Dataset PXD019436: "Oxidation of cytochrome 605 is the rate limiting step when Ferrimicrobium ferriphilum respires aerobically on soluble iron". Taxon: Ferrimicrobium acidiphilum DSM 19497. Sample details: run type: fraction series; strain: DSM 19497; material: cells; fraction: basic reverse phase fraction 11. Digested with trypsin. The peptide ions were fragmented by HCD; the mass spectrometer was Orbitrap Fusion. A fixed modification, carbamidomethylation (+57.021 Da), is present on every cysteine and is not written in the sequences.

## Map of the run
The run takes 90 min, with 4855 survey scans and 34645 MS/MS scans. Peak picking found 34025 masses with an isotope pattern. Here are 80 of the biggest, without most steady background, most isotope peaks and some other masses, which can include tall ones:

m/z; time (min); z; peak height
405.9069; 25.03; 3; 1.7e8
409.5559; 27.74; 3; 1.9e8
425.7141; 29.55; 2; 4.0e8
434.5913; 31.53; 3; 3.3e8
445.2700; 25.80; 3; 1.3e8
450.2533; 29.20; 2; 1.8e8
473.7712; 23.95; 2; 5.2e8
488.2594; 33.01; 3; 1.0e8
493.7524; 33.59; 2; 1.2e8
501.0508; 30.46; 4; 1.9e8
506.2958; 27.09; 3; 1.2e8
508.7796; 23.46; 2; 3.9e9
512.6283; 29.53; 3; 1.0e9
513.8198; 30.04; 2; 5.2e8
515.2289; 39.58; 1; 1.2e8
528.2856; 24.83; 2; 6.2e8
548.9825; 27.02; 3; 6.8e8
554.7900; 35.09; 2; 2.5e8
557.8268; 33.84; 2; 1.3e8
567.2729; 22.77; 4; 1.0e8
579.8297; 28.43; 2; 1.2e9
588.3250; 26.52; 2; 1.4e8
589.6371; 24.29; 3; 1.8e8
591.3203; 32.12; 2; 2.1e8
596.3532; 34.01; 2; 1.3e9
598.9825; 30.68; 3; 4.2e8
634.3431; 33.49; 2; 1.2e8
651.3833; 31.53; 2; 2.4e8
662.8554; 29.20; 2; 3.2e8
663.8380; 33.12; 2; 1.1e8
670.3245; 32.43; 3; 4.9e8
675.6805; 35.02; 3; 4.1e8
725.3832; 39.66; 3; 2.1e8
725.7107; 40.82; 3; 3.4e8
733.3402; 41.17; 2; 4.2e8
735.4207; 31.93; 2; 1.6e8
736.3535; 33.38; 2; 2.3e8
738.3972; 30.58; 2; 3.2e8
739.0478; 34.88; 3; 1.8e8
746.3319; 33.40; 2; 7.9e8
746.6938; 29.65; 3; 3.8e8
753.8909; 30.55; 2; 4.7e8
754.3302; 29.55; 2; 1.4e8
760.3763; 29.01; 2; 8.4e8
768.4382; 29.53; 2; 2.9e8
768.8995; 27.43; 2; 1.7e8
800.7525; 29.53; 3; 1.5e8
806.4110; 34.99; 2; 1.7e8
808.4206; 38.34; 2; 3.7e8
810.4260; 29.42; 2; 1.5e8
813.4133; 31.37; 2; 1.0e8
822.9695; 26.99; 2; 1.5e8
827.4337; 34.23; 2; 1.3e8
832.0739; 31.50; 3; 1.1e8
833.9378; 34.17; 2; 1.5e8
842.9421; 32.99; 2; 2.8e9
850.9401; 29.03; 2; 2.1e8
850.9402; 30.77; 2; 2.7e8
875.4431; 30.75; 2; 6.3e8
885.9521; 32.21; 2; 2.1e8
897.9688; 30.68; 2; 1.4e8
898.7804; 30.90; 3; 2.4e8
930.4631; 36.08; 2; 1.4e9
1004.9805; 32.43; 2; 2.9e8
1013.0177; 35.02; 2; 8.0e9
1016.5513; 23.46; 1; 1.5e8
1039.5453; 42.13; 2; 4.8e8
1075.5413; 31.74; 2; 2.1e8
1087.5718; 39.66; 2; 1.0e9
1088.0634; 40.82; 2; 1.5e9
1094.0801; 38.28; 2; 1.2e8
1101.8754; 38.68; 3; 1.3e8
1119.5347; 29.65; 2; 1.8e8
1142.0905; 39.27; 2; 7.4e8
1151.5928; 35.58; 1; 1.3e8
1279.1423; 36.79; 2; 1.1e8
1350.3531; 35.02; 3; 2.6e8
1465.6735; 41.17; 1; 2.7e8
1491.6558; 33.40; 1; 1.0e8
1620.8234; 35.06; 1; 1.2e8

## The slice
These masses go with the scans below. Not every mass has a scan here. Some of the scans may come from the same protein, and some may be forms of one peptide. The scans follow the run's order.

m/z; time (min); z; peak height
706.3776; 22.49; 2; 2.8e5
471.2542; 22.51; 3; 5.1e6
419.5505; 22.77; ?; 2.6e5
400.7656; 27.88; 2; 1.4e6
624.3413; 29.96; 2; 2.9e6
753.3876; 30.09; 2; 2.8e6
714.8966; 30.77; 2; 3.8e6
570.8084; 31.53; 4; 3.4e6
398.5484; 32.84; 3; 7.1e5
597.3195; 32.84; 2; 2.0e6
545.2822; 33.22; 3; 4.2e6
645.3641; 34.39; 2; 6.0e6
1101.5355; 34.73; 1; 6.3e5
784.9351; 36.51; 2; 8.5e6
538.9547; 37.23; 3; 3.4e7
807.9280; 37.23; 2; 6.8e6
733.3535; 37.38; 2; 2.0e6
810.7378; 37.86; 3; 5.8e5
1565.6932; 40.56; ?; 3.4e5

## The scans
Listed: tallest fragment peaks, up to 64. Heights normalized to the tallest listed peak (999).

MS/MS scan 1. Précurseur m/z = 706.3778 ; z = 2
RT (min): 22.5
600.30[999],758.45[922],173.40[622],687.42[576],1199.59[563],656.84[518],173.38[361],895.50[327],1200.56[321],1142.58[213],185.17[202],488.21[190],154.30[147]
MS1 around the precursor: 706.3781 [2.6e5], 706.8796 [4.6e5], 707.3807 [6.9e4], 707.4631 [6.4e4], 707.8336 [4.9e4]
Peptide: VIGSCHAGLTQLR
Certainty: 0.99
Other candidates: none in contention
Source protein: Exodeoxyribonuclease 7 large subunit (xseA, A0A0D8FT59)
Annotation:
| m/z | ion |
|---|---|
| 185.17 | a2 |
| 600.30 | y11²⁺ |
| 656.84 | y12²⁺ |
| 687.42 | y6 |
| 758.45 | y7 |
| 895.50 | y8 |
| 1142.58 | y10 |
| 1199.59 | y11 |

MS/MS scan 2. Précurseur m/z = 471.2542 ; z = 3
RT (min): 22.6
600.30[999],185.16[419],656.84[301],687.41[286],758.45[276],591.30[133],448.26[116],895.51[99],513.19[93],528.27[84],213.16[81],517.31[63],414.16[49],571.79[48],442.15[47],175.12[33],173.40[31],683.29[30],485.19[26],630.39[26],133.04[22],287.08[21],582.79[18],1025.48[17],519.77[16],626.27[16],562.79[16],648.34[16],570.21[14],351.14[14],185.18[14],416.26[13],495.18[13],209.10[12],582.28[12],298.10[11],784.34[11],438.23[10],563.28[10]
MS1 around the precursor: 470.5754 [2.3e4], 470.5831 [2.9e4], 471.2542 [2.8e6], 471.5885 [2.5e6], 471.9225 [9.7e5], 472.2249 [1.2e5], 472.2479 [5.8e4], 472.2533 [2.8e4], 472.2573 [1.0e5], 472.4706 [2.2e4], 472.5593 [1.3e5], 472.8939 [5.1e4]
Same neutral mass as scan 1, in a different charge state and at about the same time. Recurring here: that scan's y6, y7, y8, y11²⁺ and y12²⁺.
Peptide: VIGSCHAGLTQLR
Certainty: 0.99
Other candidates: none in contention
Source protein: Exodeoxyribonuclease 7 large subunit (xseA, A0A0D8FT59)
Annotation:
| m/z | ion |
|---|---|
| 133.04 | C(cam) immonium |
| 175.12 | y1 |
| 185.16 | a2 |
| 209.10 | internal HA |
| 213.16 | b2 |
| 298.10 | internal CH |
| 416.26 | y3 |
| 438.23 | y12³⁺ |
| 442.15 | internal GSCH |
| 448.26 | y8²⁺ |
| 517.31 | y4 |
| 519.77 | y9-NH3²⁺ |
| 528.27 | y9²⁺ |
| 563.28 | y10-NH3²⁺ |
| 571.79 | y10²⁺ |
| 591.30 | y11-H2O²⁺ |
| 600.30 | y11²⁺ |
| 630.39 | y5 |
| 656.84 | y12²⁺ |
| 687.41 | y6 |
| 758.45 | y7 |
| 895.51 | y8 |

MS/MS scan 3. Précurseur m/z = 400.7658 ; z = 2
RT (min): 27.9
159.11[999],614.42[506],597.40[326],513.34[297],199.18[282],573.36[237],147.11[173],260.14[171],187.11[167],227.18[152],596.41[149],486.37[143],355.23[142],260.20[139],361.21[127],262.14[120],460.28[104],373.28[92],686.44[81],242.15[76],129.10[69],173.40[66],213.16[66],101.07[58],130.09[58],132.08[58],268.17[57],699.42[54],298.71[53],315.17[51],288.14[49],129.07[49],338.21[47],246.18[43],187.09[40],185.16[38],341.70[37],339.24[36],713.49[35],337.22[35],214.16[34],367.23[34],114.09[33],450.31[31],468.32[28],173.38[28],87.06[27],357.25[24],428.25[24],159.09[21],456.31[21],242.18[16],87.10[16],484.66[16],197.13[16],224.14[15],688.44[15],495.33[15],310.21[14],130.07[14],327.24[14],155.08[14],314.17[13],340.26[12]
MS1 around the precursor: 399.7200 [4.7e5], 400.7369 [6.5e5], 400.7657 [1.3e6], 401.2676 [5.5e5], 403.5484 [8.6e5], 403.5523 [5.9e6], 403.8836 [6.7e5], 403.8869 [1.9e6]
Peptide: SVQLLLK
Certainty: 0.99
Other candidates: none in contention
Source protein: Nucleoside triphosphate pyrophosphohydrolase (mazG, A0A0D8FXT1)
Annotation:
| m/z | ion |
|---|---|
| 101.07 | Q immonium |
| 129.10 | y1-H2O |
| 130.09 | y1-NH3 |
| 147.11 | y1 |
| 159.11 | a2 |
| 187.11 | b2 |
| 199.18 | internal LL-CO |
| 214.16 | internal QL-CO |
| 227.18 | internal LL |
| 242.15 | internal QL |
| 260.20 | y2 |
| 315.17 | b3 |
| 355.23 | internal QLL |
| 357.25 | y6²⁺ |
| 373.28 | y3 |
| 428.25 | b4 |
| 468.32 | internal QLLL |
| 486.37 | y4 |
| 597.40 | y5-NH3 |
| 614.42 | y5 |
| 713.49 | y6 |

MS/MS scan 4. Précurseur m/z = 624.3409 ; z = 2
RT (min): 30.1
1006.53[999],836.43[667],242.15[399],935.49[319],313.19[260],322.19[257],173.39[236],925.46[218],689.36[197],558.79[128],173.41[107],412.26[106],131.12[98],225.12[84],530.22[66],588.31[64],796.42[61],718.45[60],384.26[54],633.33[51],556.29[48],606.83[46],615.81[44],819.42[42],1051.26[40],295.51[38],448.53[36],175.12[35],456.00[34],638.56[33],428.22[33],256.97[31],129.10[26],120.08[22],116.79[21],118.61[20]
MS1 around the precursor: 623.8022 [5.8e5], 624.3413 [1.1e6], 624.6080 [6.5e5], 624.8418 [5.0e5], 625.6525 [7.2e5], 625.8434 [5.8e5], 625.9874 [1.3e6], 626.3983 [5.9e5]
Peptide: LQAVFTNDLAR
Certainty: 0.99
Other candidates: none in contention
Source protein: aminomethyltransferase (gcvT, A0A0D8FXL8)
Annotation:
| m/z | ion |
|---|---|
| 120.08 | F immonium |
| 175.12 | y1 |
| 225.12 | b2-NH3 |
| 242.15 | b2 |
| 313.19 | b3 |
| 384.26 | a4 |
| 412.26 | b4 |
| 558.79 | y10-H2O²⁺ |
| 588.31 | y5 |
| 689.36 | y6 |
| 836.43 | y7 |
| 935.49 | y8 |
| 1006.53 | y9 |

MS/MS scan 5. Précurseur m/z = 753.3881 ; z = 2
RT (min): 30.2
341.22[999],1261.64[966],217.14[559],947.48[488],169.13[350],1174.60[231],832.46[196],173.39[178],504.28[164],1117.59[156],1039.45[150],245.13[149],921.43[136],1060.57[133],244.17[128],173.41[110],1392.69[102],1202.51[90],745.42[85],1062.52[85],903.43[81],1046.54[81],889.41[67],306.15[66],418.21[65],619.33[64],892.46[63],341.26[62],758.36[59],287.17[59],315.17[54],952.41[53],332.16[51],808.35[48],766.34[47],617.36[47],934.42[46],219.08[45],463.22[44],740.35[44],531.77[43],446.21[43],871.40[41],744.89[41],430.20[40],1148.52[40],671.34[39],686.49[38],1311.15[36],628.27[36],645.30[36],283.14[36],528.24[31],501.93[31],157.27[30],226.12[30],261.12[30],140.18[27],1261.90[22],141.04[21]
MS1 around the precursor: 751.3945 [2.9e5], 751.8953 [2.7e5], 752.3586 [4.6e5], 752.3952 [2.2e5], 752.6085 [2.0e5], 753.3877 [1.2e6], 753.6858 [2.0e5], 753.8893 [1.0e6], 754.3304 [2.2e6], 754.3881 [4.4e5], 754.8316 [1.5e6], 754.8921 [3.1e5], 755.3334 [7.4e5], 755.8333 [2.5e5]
Peptide: IMSGGIDSGALYPPK
Certainty: 0.99
Other candidates: none in contention
Source protein: Transcription termination factor Rho (rho, A0A0D8FWA6)
Annotation:
| m/z | ion |
|---|---|
| 217.14 | a2 |
| 219.08 | internal MS |
| 244.17 | y2 |
| 245.13 | b2 |
| 261.12 | internal YP |
| 315.17 | internal SGGI |
| 332.16 | b3 |
| 341.22 | y3 |
| 418.21 | a5 |
| 446.21 | b5 |
| 504.28 | y4 |
| 617.36 | y5 |
| 745.42 | y7 |
| 832.46 | y8 |
| 871.40 | b10-H2O |
| 889.41 | b10 |
| 947.48 | y9 |
| 1060.57 | y10 |
| 1117.59 | y11 |
| 1174.60 | y12 |
| 1261.64 | y13 |
| 1392.69 | y14 |
Probable second peptide in the scan: SAFYSWASNM(ox)EAK (2+), giving b3 306.15, y7 766.34, y8 952.41, y9 1039.45, y10 1202.51

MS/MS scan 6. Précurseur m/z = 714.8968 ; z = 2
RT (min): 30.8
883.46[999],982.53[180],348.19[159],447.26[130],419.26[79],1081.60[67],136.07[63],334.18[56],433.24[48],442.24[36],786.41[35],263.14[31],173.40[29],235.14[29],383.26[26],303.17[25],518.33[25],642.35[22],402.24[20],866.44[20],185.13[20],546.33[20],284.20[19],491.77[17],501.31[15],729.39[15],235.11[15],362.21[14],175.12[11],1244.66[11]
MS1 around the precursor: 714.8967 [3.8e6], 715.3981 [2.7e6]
Peptide: LAYVVPGSPAIGER
Certainty: 0.99
Other candidates: none in contention
Source protein: Nucleoside triphosphate pyrophosphohydrolase (mazG, A0A0D8FXT1)
Annotation:
| m/z | ion |
|---|---|
| 136.07 | Y immonium |
| 175.12 | y1 |
| 185.13 | b2 |
| 235.11 | internal AY |
| 235.14 | internal YV-CO |
| 263.14 | internal YV |
| 334.18 | internal AYV |
| 348.19 | b3 |
| 362.21 | internal YVV |
| 419.26 | a4 |
| 433.24 | internal AYVV |
| 442.24 | y9²⁺ |
| 447.26 | b4 |
| 491.77 | y10²⁺ |
| 518.33 | a5 |
| 546.33 | b5 |
| 642.35 | y6 |
| 729.39 | y7 |
| 786.41 | y8 |
| 866.44 | y9-NH3 |
| 883.46 | y9 |
| 982.53 | y10 |
| 1081.60 | y11 |
| 1244.66 | y12 |

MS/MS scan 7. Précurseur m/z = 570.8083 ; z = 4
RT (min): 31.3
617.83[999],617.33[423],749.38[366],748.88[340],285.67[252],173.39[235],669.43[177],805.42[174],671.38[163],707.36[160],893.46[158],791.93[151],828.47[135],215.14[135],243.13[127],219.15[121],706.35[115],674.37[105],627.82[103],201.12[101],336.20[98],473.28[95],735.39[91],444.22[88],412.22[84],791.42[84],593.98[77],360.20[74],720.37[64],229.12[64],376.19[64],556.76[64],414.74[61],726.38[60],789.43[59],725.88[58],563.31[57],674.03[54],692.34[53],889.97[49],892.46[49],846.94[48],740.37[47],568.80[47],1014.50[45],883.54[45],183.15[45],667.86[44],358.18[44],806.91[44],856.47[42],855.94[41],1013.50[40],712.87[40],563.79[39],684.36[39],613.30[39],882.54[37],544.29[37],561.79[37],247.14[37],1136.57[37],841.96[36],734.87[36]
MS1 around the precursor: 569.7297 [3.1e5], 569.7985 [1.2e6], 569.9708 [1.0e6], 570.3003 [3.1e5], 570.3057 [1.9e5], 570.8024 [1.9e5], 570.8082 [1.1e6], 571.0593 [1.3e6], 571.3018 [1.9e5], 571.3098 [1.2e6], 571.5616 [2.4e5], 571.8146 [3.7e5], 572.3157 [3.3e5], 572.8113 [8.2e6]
Peptide: LEAGLPLHGHELGN(deam)GLTPLNAR
Certainty: 0.65
Other candidates: none in contention
Source protein: aminomethyltransferase (gcvT, A0A0D8FXL8), if the peptide is right
Annotation:
| m/z | ion |
|---|---|
| 215.14 | a2 |
| 243.13 | b2 |
| 285.67 | y5²⁺ |
| 336.20 | y6²⁺ |
| 360.20 | y3 |
| 473.28 | y4 |
| 568.80 | b11-H2O²⁺ |
| 671.38 | y6 |
| 720.37 | b14²⁺ |
| 740.37 | b15-NH3²⁺ |
| 748.88 | b15²⁺ |
| 749.38 | b15²⁺ M+1 |
| 805.42 | b16²⁺ |
| 846.94 | b17-H2O²⁺ |
| 855.94 | b17²⁺ |
| 889.97 | y17-H2O²⁺ |
| 1136.57 | b11-H2O |

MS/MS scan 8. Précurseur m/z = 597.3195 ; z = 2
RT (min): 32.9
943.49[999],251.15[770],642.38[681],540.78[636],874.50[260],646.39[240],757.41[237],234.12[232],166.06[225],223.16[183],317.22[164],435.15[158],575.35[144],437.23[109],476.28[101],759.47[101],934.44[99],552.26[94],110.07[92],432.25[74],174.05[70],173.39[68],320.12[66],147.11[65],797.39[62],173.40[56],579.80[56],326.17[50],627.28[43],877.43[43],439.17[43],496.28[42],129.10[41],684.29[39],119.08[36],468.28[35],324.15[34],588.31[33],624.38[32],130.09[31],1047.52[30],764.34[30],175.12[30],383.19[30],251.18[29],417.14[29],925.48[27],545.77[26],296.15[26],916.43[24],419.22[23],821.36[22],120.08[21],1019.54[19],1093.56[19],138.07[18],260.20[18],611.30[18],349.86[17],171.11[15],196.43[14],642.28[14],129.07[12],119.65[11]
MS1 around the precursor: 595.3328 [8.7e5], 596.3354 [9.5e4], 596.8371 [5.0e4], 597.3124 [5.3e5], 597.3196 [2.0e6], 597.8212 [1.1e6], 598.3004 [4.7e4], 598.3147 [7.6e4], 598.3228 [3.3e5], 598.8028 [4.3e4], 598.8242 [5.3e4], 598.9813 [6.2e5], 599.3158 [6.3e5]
Peptide: LHWDPIDGLK
Certainty: 0.99
Other candidates: none in contention
Source protein: Nucleoside triphosphate pyrophosphohydrolase (mazG, A0A0D8FXT1)
Annotation:
| m/z | ion |
|---|---|
| 110.07 | H immonium |
| 129.10 | y1-H2O |
| 130.09 | y1-NH3 |
| 147.11 | y1 |
| 171.11 | internal GL |
| 223.16 | a2 |
| 251.15 | b2 |
| 260.20 | y2 |
| 296.15 | internal HW-CO |
| 317.22 | y3 |
| 324.15 | internal HW |
| 326.17 | internal DPI |
| 419.22 | b3-H2O |
| 432.25 | y4 |
| 437.23 | b3 |
| 439.17 | internal HWD |
| 540.78 | y9²⁺ |
| 552.26 | b4 |
| 588.31 | prec-H2O²⁺ |
| 642.38 | y6 |
| 757.41 | y7 |
| 916.43 | b8-H2O |
| 925.48 | y8-H2O |
| 934.44 | b8 |
| 943.49 | y8 |
| 1047.52 | b9 |

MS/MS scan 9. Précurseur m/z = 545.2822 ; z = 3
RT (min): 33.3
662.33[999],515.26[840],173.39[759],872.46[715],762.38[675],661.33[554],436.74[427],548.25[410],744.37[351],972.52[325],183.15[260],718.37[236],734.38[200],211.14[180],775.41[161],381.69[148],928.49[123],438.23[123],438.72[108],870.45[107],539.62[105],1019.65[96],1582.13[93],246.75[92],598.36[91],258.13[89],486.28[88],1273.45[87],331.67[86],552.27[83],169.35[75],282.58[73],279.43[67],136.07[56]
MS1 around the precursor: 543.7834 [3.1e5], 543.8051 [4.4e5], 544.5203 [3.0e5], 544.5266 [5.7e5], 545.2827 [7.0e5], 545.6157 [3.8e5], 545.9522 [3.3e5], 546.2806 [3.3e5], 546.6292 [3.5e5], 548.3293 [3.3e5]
Peptide: RFEDLTPLFPNER
Certainty: 0.99
Other candidates: none in contention
Source protein: Transcription termination factor Rho (rho, A0A0D8FWA6)
Annotation:
| m/z | ion |
|---|---|
| 183.15 | internal PL-CO |
| 211.14 | internal PL |
| 258.13 | y4²⁺ |
| 331.67 | y5²⁺ |
| 381.69 | b6²⁺ |
| 436.74 | y7²⁺ |
| 515.26 | y4 |
| 548.25 | b4 |
| 661.33 | b5 |
| 662.33 | y5 |
| 734.38 | a6 |
| 744.37 | b6-H2O |
| 762.38 | b6 |
| 775.41 | y6 |
| 872.46 | y7 |
| 972.52 | b8 |

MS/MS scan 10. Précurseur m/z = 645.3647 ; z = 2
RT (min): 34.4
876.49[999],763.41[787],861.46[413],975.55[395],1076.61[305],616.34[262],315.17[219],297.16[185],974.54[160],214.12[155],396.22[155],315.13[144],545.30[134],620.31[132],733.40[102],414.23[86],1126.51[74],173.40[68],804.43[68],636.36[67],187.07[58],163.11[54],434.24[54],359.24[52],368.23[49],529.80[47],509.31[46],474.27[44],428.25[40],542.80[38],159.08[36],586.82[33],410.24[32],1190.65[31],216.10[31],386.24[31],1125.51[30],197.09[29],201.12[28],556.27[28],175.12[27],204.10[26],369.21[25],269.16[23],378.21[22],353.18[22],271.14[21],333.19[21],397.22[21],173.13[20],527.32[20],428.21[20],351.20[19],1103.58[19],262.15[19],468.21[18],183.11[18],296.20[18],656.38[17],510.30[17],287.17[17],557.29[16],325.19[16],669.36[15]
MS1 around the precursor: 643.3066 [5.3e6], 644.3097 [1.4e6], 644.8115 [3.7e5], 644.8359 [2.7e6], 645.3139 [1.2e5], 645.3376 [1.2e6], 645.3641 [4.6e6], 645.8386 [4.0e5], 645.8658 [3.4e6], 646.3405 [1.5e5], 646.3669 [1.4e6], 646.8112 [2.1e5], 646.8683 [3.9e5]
Peptide: VNTVIFAADLAR
Certainty: 0.99
Other candidates: none in contention
Source protein: Exodeoxyribonuclease 7 large subunit (xseA, A0A0D8FT59)
Annotation:
| m/z | ion |
|---|---|
| 159.08 | internal AD-CO |
| 173.13 | internal TV-CO |
| 175.12 | y1 |
| 183.11 | internal TV-H2O |
| 187.07 | internal AD |
| 197.09 | b2-NH3 |
| 201.12 | internal TV |
| 214.12 | b2 |
| 216.10 | internal NT |
| 287.17 | a3 |
| 297.16 | b3-H2O |
| 315.17 | b3 |
| 359.24 | y3 |
| 386.24 | a4 |
| 396.22 | b4-H2O |
| 414.23 | b4 |
| 428.25 | internal NTVI |
| 474.27 | y4 |
| 509.31 | b5-H2O |
| 527.32 | b5 |
| 529.80 | y10-H2O²⁺ |
| 545.30 | y5 |
| 586.82 | y11-H2O²⁺ |
| 616.34 | y6 |
| 636.36 | prec-H2O²⁺ |
| 656.38 | b6-H2O |
| 763.41 | y7 |
| 876.49 | y8 |
| 975.55 | y9 |
| 1076.61 | y10 |
| 1190.65 | y11 |

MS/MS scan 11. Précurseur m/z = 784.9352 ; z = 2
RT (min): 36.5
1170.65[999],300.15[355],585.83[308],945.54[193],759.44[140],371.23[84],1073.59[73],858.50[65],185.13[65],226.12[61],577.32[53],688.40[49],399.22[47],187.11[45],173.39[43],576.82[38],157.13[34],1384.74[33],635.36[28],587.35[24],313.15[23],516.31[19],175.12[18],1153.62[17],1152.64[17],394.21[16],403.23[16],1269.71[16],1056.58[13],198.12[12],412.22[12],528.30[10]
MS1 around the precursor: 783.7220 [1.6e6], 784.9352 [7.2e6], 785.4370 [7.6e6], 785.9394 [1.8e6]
Peptide: ALDVPQSVATALVER
Certainty: 0.99
Other candidates: none in contention
Source protein: Exodeoxyribonuclease 7 large subunit (xseA, A0A0D8FT59)
Annotation:
| m/z | ion |
|---|---|
| 157.13 | a2 |
| 175.12 | y1 |
| 185.13 | b2 |
| 187.11 | internal SV |
| 198.12 | internal PQ-CO |
| 226.12 | internal PQ |
| 300.15 | b3 |
| 313.15 | internal PQS |
| 371.23 | a4 |
| 399.22 | b4 |
| 403.23 | y3 |
| 412.22 | internal VPQS |
| 516.31 | y4 |
| 528.30 | y10-H2O²⁺ |
| 576.82 | y11-H2O²⁺ |
| 577.32 | y11-NH3²⁺ |
| 585.83 | y11²⁺ |
| 587.35 | y5 |
| 635.36 | y12²⁺ |
| 688.40 | y6 |
| 759.44 | y7 |
| 858.50 | y8 |
| 945.54 | y9 |
| 1073.59 | y10 |
| 1152.64 | y11-H2O |
| 1153.62 | y11-NH3 |
| 1170.65 | y11 |
| 1269.71 | y12 |
| 1384.74 | y13 |

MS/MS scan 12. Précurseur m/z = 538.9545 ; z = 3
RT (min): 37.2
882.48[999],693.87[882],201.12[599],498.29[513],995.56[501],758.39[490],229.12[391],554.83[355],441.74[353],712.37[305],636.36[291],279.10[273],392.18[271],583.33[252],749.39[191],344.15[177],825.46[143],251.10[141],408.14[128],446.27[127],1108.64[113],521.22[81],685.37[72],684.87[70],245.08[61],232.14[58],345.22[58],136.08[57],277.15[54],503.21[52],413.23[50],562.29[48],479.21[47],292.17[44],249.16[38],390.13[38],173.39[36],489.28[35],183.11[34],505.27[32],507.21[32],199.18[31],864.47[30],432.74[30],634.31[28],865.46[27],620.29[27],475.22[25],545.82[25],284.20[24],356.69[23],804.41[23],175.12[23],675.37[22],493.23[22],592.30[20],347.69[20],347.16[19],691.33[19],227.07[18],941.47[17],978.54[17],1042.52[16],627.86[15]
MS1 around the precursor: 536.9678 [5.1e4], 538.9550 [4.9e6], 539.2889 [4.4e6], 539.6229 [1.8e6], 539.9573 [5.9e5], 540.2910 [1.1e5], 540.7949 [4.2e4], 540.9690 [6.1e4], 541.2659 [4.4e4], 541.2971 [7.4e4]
Peptide: VEDYLLGLEHTLGR
Certainty: 0.99
Other candidates: none in contention
Source protein: Exodeoxyribonuclease 7 large subunit (xseA, A0A0D8FT59)
Annotation:
| m/z | ion |
|---|---|
| 136.08 | Y immonium |
| 175.12 | y1 |
| 201.12 | a2 |
| 227.07 | internal ED-H2O |
| 229.12 | b2 |
| 232.14 | y2 |
| 245.08 | internal ED |
| 249.16 | internal YL-CO |
| 251.10 | internal DY-CO |
| 277.15 | internal YL |
| 279.10 | internal DY |
| 284.20 | internal LLG |
| 292.17 | y5²⁺ |
| 344.15 | b3 |
| 345.22 | y3 |
| 347.69 | y6-H2O²⁺ |
| 356.69 | y6²⁺ |
| 390.13 | internal EDY-H2O |
| 392.18 | internal DYL |
| 408.14 | internal EDY |
| 413.23 | y7²⁺ |
| 432.74 | y8-H2O²⁺ |
| 441.74 | y8²⁺ |
| 446.27 | y4 |
| 479.21 | a4 |
| 489.28 | y9-H2O²⁺ |
| 498.29 | y9²⁺ |
| 505.27 | internal DYLL |
| 507.21 | b4 |
| 521.22 | internal EDYL |
| 545.82 | y10-H2O²⁺ |
| 554.83 | y10²⁺ |
| 583.33 | y5 |
| 592.30 | a5 |
| 620.29 | b5 |
| 636.36 | y11²⁺ |
| 684.87 | y12-H2O²⁺ |
| 685.37 | y12-H2O²⁺ M+1 |
| 693.87 | y12²⁺ |
| 712.37 | y6 |
| 749.39 | y13-H2O²⁺ |
| 758.39 | y13²⁺ |
| 825.46 | y7 |
| 864.47 | y8-H2O |
| 865.46 | y8-NH3 |
| 882.48 | y8 |
| 978.54 | y9-NH3 |
| 995.56 | y9 |
| 1108.64 | y10 |

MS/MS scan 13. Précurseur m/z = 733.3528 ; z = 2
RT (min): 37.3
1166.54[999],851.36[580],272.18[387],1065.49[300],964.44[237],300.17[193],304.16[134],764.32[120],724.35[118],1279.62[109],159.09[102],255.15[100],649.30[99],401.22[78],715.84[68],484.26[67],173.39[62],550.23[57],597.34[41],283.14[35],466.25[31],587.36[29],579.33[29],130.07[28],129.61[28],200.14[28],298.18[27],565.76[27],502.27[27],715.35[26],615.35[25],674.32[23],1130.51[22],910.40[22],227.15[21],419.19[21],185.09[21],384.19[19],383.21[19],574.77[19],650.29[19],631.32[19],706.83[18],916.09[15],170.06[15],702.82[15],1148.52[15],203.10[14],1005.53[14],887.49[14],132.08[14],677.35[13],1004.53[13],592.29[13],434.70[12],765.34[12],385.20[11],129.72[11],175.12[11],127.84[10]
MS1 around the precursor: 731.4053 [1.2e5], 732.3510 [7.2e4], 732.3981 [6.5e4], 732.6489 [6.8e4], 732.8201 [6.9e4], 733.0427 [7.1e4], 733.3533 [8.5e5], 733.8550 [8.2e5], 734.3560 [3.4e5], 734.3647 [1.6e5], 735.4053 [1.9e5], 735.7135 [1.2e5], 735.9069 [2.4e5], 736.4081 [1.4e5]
Peptide: WLTTISDVMDER
Certainty: 0.99
Other candidates: none in contention
Source protein: Exodeoxyribonuclease 7 large subunit (xseA, A0A0D8FT59)
Annotation:
| m/z | ion |
|---|---|
| 159.09 | W immonium |
| 175.12 | y1 |
| 185.09 | internal TT-H2O |
| 203.10 | internal TT |
| 272.18 | a2 |
| 300.17 | b2 |
| 304.16 | y2 |
| 383.21 | b3-H2O |
| 401.22 | b3 |
| 419.19 | y3 |
| 484.26 | b4-H2O |
| 502.27 | b4 |
| 550.23 | y4 |
| 574.77 | y10-H2O²⁺ |
| 587.36 | a5 |
| 597.34 | b5-H2O |
| 615.35 | b5 |
| 649.30 | y5 |
| 724.35 | prec-H2O²⁺ |
| 764.32 | y6 |
| 851.36 | y7 |
| 964.44 | y8 |
| 1065.49 | y9 |
| 1148.52 | y10-H2O |
| 1166.54 | y10 |
| 1279.62 | y11 |

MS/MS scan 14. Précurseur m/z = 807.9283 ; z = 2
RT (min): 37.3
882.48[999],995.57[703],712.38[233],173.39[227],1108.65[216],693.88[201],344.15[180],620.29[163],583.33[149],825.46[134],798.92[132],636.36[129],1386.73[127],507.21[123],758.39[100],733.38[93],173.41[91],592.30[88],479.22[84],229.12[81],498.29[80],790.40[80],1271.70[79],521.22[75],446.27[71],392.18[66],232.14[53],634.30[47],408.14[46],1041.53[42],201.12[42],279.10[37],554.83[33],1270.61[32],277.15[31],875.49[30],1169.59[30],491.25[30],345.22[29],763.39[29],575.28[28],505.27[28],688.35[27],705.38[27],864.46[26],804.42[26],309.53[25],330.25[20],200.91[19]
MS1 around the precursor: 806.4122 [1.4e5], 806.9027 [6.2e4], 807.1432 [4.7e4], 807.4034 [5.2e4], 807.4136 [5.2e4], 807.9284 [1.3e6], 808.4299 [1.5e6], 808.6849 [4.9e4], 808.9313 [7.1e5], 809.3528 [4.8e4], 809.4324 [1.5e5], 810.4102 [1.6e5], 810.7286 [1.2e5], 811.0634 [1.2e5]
The same neutral mass as scan 12, in a different charge state and at about the same time. The peaks in common include scan 12's y8, y9, y9²⁺, y10, y10²⁺, y11²⁺, y12²⁺ and y13²⁺.
Peptide: VEDYLLGLEHTLGR
Certainty: 0.99
Other candidates: none in contention
Source protein: Exodeoxyribonuclease 7 large subunit (xseA, A0A0D8FT59)
Annotation:
| m/z | ion |
|---|---|
| 201.12 | a2 |
| 229.12 | b2 |
| 232.14 | y2 |
| 277.15 | internal YL |
| 279.10 | internal DY |
| 344.15 | b3 |
| 345.22 | y3 |
| 392.18 | internal DYL |
| 408.14 | internal EDY |
| 446.27 | y4 |
| 479.22 | a4 |
| 498.29 | y9²⁺ |
| 505.27 | internal DYLL |
| 507.21 | b4 |
| 521.22 | internal EDYL |
| 554.83 | y10²⁺ |
| 583.33 | y5 |
| 592.30 | a5 |
| 620.29 | b5 |
| 636.36 | y11²⁺ |
| 693.88 | y12²⁺ |
| 705.38 | a6 |
| 712.38 | y6 |
| 733.38 | b6 |
| 758.39 | y13²⁺ |
| 790.40 | b7 |
| 798.92 | prec-H2O²⁺ |
| 825.46 | y7 |
| 864.46 | y8-H2O |
| 882.48 | y8 |
| 995.57 | y9 |
| 1108.65 | y10 |
| 1169.59 | b10 |
| 1271.70 | y11 |
| 1386.73 | y12 |

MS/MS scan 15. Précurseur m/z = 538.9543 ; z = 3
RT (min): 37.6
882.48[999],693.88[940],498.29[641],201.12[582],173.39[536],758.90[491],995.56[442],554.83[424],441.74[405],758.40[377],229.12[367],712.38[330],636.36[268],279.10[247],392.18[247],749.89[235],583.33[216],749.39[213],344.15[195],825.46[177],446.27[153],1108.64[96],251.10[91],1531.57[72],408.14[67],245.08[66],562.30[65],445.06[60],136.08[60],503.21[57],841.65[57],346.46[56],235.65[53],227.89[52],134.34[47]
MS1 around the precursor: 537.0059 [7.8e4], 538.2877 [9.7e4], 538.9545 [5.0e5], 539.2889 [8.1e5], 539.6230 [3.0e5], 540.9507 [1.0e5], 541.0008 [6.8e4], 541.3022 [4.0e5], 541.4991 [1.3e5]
The same precursor as scan 12 and at about the same time. The peaks in common include scan 12's y8, y8²⁺, y9, y9²⁺, y10²⁺, y11²⁺, y12²⁺ and y13²⁺.
Peptide: VEDYLLGLEHTLGR
Certainty: 0.99
Other candidates: none in contention
Source protein: Exodeoxyribonuclease 7 large subunit (xseA, A0A0D8FT59)
Annotation:
| m/z | ion |
|---|---|
| 136.08 | Y immonium |
| 201.12 | a2 |
| 229.12 | b2 |
| 245.08 | internal ED |
| 251.10 | internal DY-CO |
| 279.10 | internal DY |
| 344.15 | b3 |
| 392.18 | internal DYL |
| 408.14 | internal EDY |
| 441.74 | y8²⁺ |
| 446.27 | y4 |
| 498.29 | y9²⁺ |
| 554.83 | y10²⁺ |
| 583.33 | y5 |
| 636.36 | y11²⁺ |
| 693.88 | y12²⁺ |
| 712.38 | y6 |
| 749.39 | y13-H2O²⁺ |
| 749.89 | y13-H2O²⁺ M+1 |
| 758.40 | y13²⁺ |
| 758.90 | y13²⁺ M+1 |
| 825.46 | y7 |
| 882.48 | y8 |
| 995.56 | y9 |

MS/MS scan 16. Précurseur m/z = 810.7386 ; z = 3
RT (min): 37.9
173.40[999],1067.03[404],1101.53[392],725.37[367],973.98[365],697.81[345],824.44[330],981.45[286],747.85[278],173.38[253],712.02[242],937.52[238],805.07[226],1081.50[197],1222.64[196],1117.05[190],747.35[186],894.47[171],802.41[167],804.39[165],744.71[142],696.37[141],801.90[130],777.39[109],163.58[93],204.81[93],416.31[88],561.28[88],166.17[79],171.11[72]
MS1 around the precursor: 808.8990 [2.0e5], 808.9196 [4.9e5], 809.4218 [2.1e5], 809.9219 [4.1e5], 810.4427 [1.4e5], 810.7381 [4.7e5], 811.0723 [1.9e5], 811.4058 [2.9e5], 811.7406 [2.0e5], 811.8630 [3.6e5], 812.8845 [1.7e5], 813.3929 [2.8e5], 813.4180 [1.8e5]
Peptide: TPVWCAIGHAADDVLVNEVAHR
Certainty: 0.90
Other candidates: none in contention
Source protein: Exodeoxyribonuclease 7 large subunit (xseA, A0A0D8FT59)
Annotation:
| m/z | ion |
|---|---|
| 171.11 | a2 |
| 697.81 | b13²⁺ |
| 725.37 | y6 |
| 744.71 | y20³⁺ |
| 747.35 | b14²⁺ |
| 747.85 | b14²⁺ M+1 |
| 805.07 | prec-NH3³⁺ |
| 824.44 | y7 |
| 937.52 | y8 |
| 973.98 | y18²⁺ |
| 1067.03 | y19²⁺ |

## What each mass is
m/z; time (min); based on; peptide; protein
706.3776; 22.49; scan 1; VIGSCHAGLTQLR; xseA
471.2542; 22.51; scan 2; VIGSCHAGLTQLR; xseA
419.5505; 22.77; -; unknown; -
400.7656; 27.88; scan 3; SVQLLLK; mazG
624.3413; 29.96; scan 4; LQAVFTNDLAR; gcvT
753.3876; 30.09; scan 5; IMSGGIDSGALYPPK; rho
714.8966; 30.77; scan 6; LAYVVPGSPAIGER; mazG
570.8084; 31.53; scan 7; LEAGLPLHGHELGN(deam)GLTPLNAR (uncertain); gcvT, if the peptide is right
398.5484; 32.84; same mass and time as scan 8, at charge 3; LHWDPIDGLK; mazG
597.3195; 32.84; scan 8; LHWDPIDGLK; mazG
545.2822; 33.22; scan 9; RFEDLTPLFPNER; rho
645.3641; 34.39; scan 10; VNTVIFAADLAR; xseA
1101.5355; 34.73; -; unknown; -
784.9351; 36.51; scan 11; ALDVPQSVATALVER; xseA
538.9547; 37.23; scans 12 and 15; VEDYLLGLEHTLGR; xseA
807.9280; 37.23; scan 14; VEDYLLGLEHTLGR; xseA
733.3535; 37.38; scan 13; WLTTISDVMDER; xseA
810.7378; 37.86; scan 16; TPVWCAIGHAADDVLVNEVAHR; xseA
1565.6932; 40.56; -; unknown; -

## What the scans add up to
- Scans 1, 2, 10, 11, 12, 13, 14, 15 and 16: 6 peptides of Exodeoxyribonuclease 7 large subunit (xseA, A0A0D8FT59). These scans cover residues 61-72, 241-291, 314-326 and 424-435 of its 457 residues.
- Scans 3, 6 and 8: 3 peptides of Nucleoside triphosphate pyrophosphohydrolase (mazG, A0A0D8FXT1). These scans cover residues 90-110 and 132-141 of its 440 residues.
- Scans 5 and 9: 2 peptides of Transcription termination factor Rho (rho, A0A0D8FWA6). These scans cover residues 303-315 and 454-468 of its 596 residues.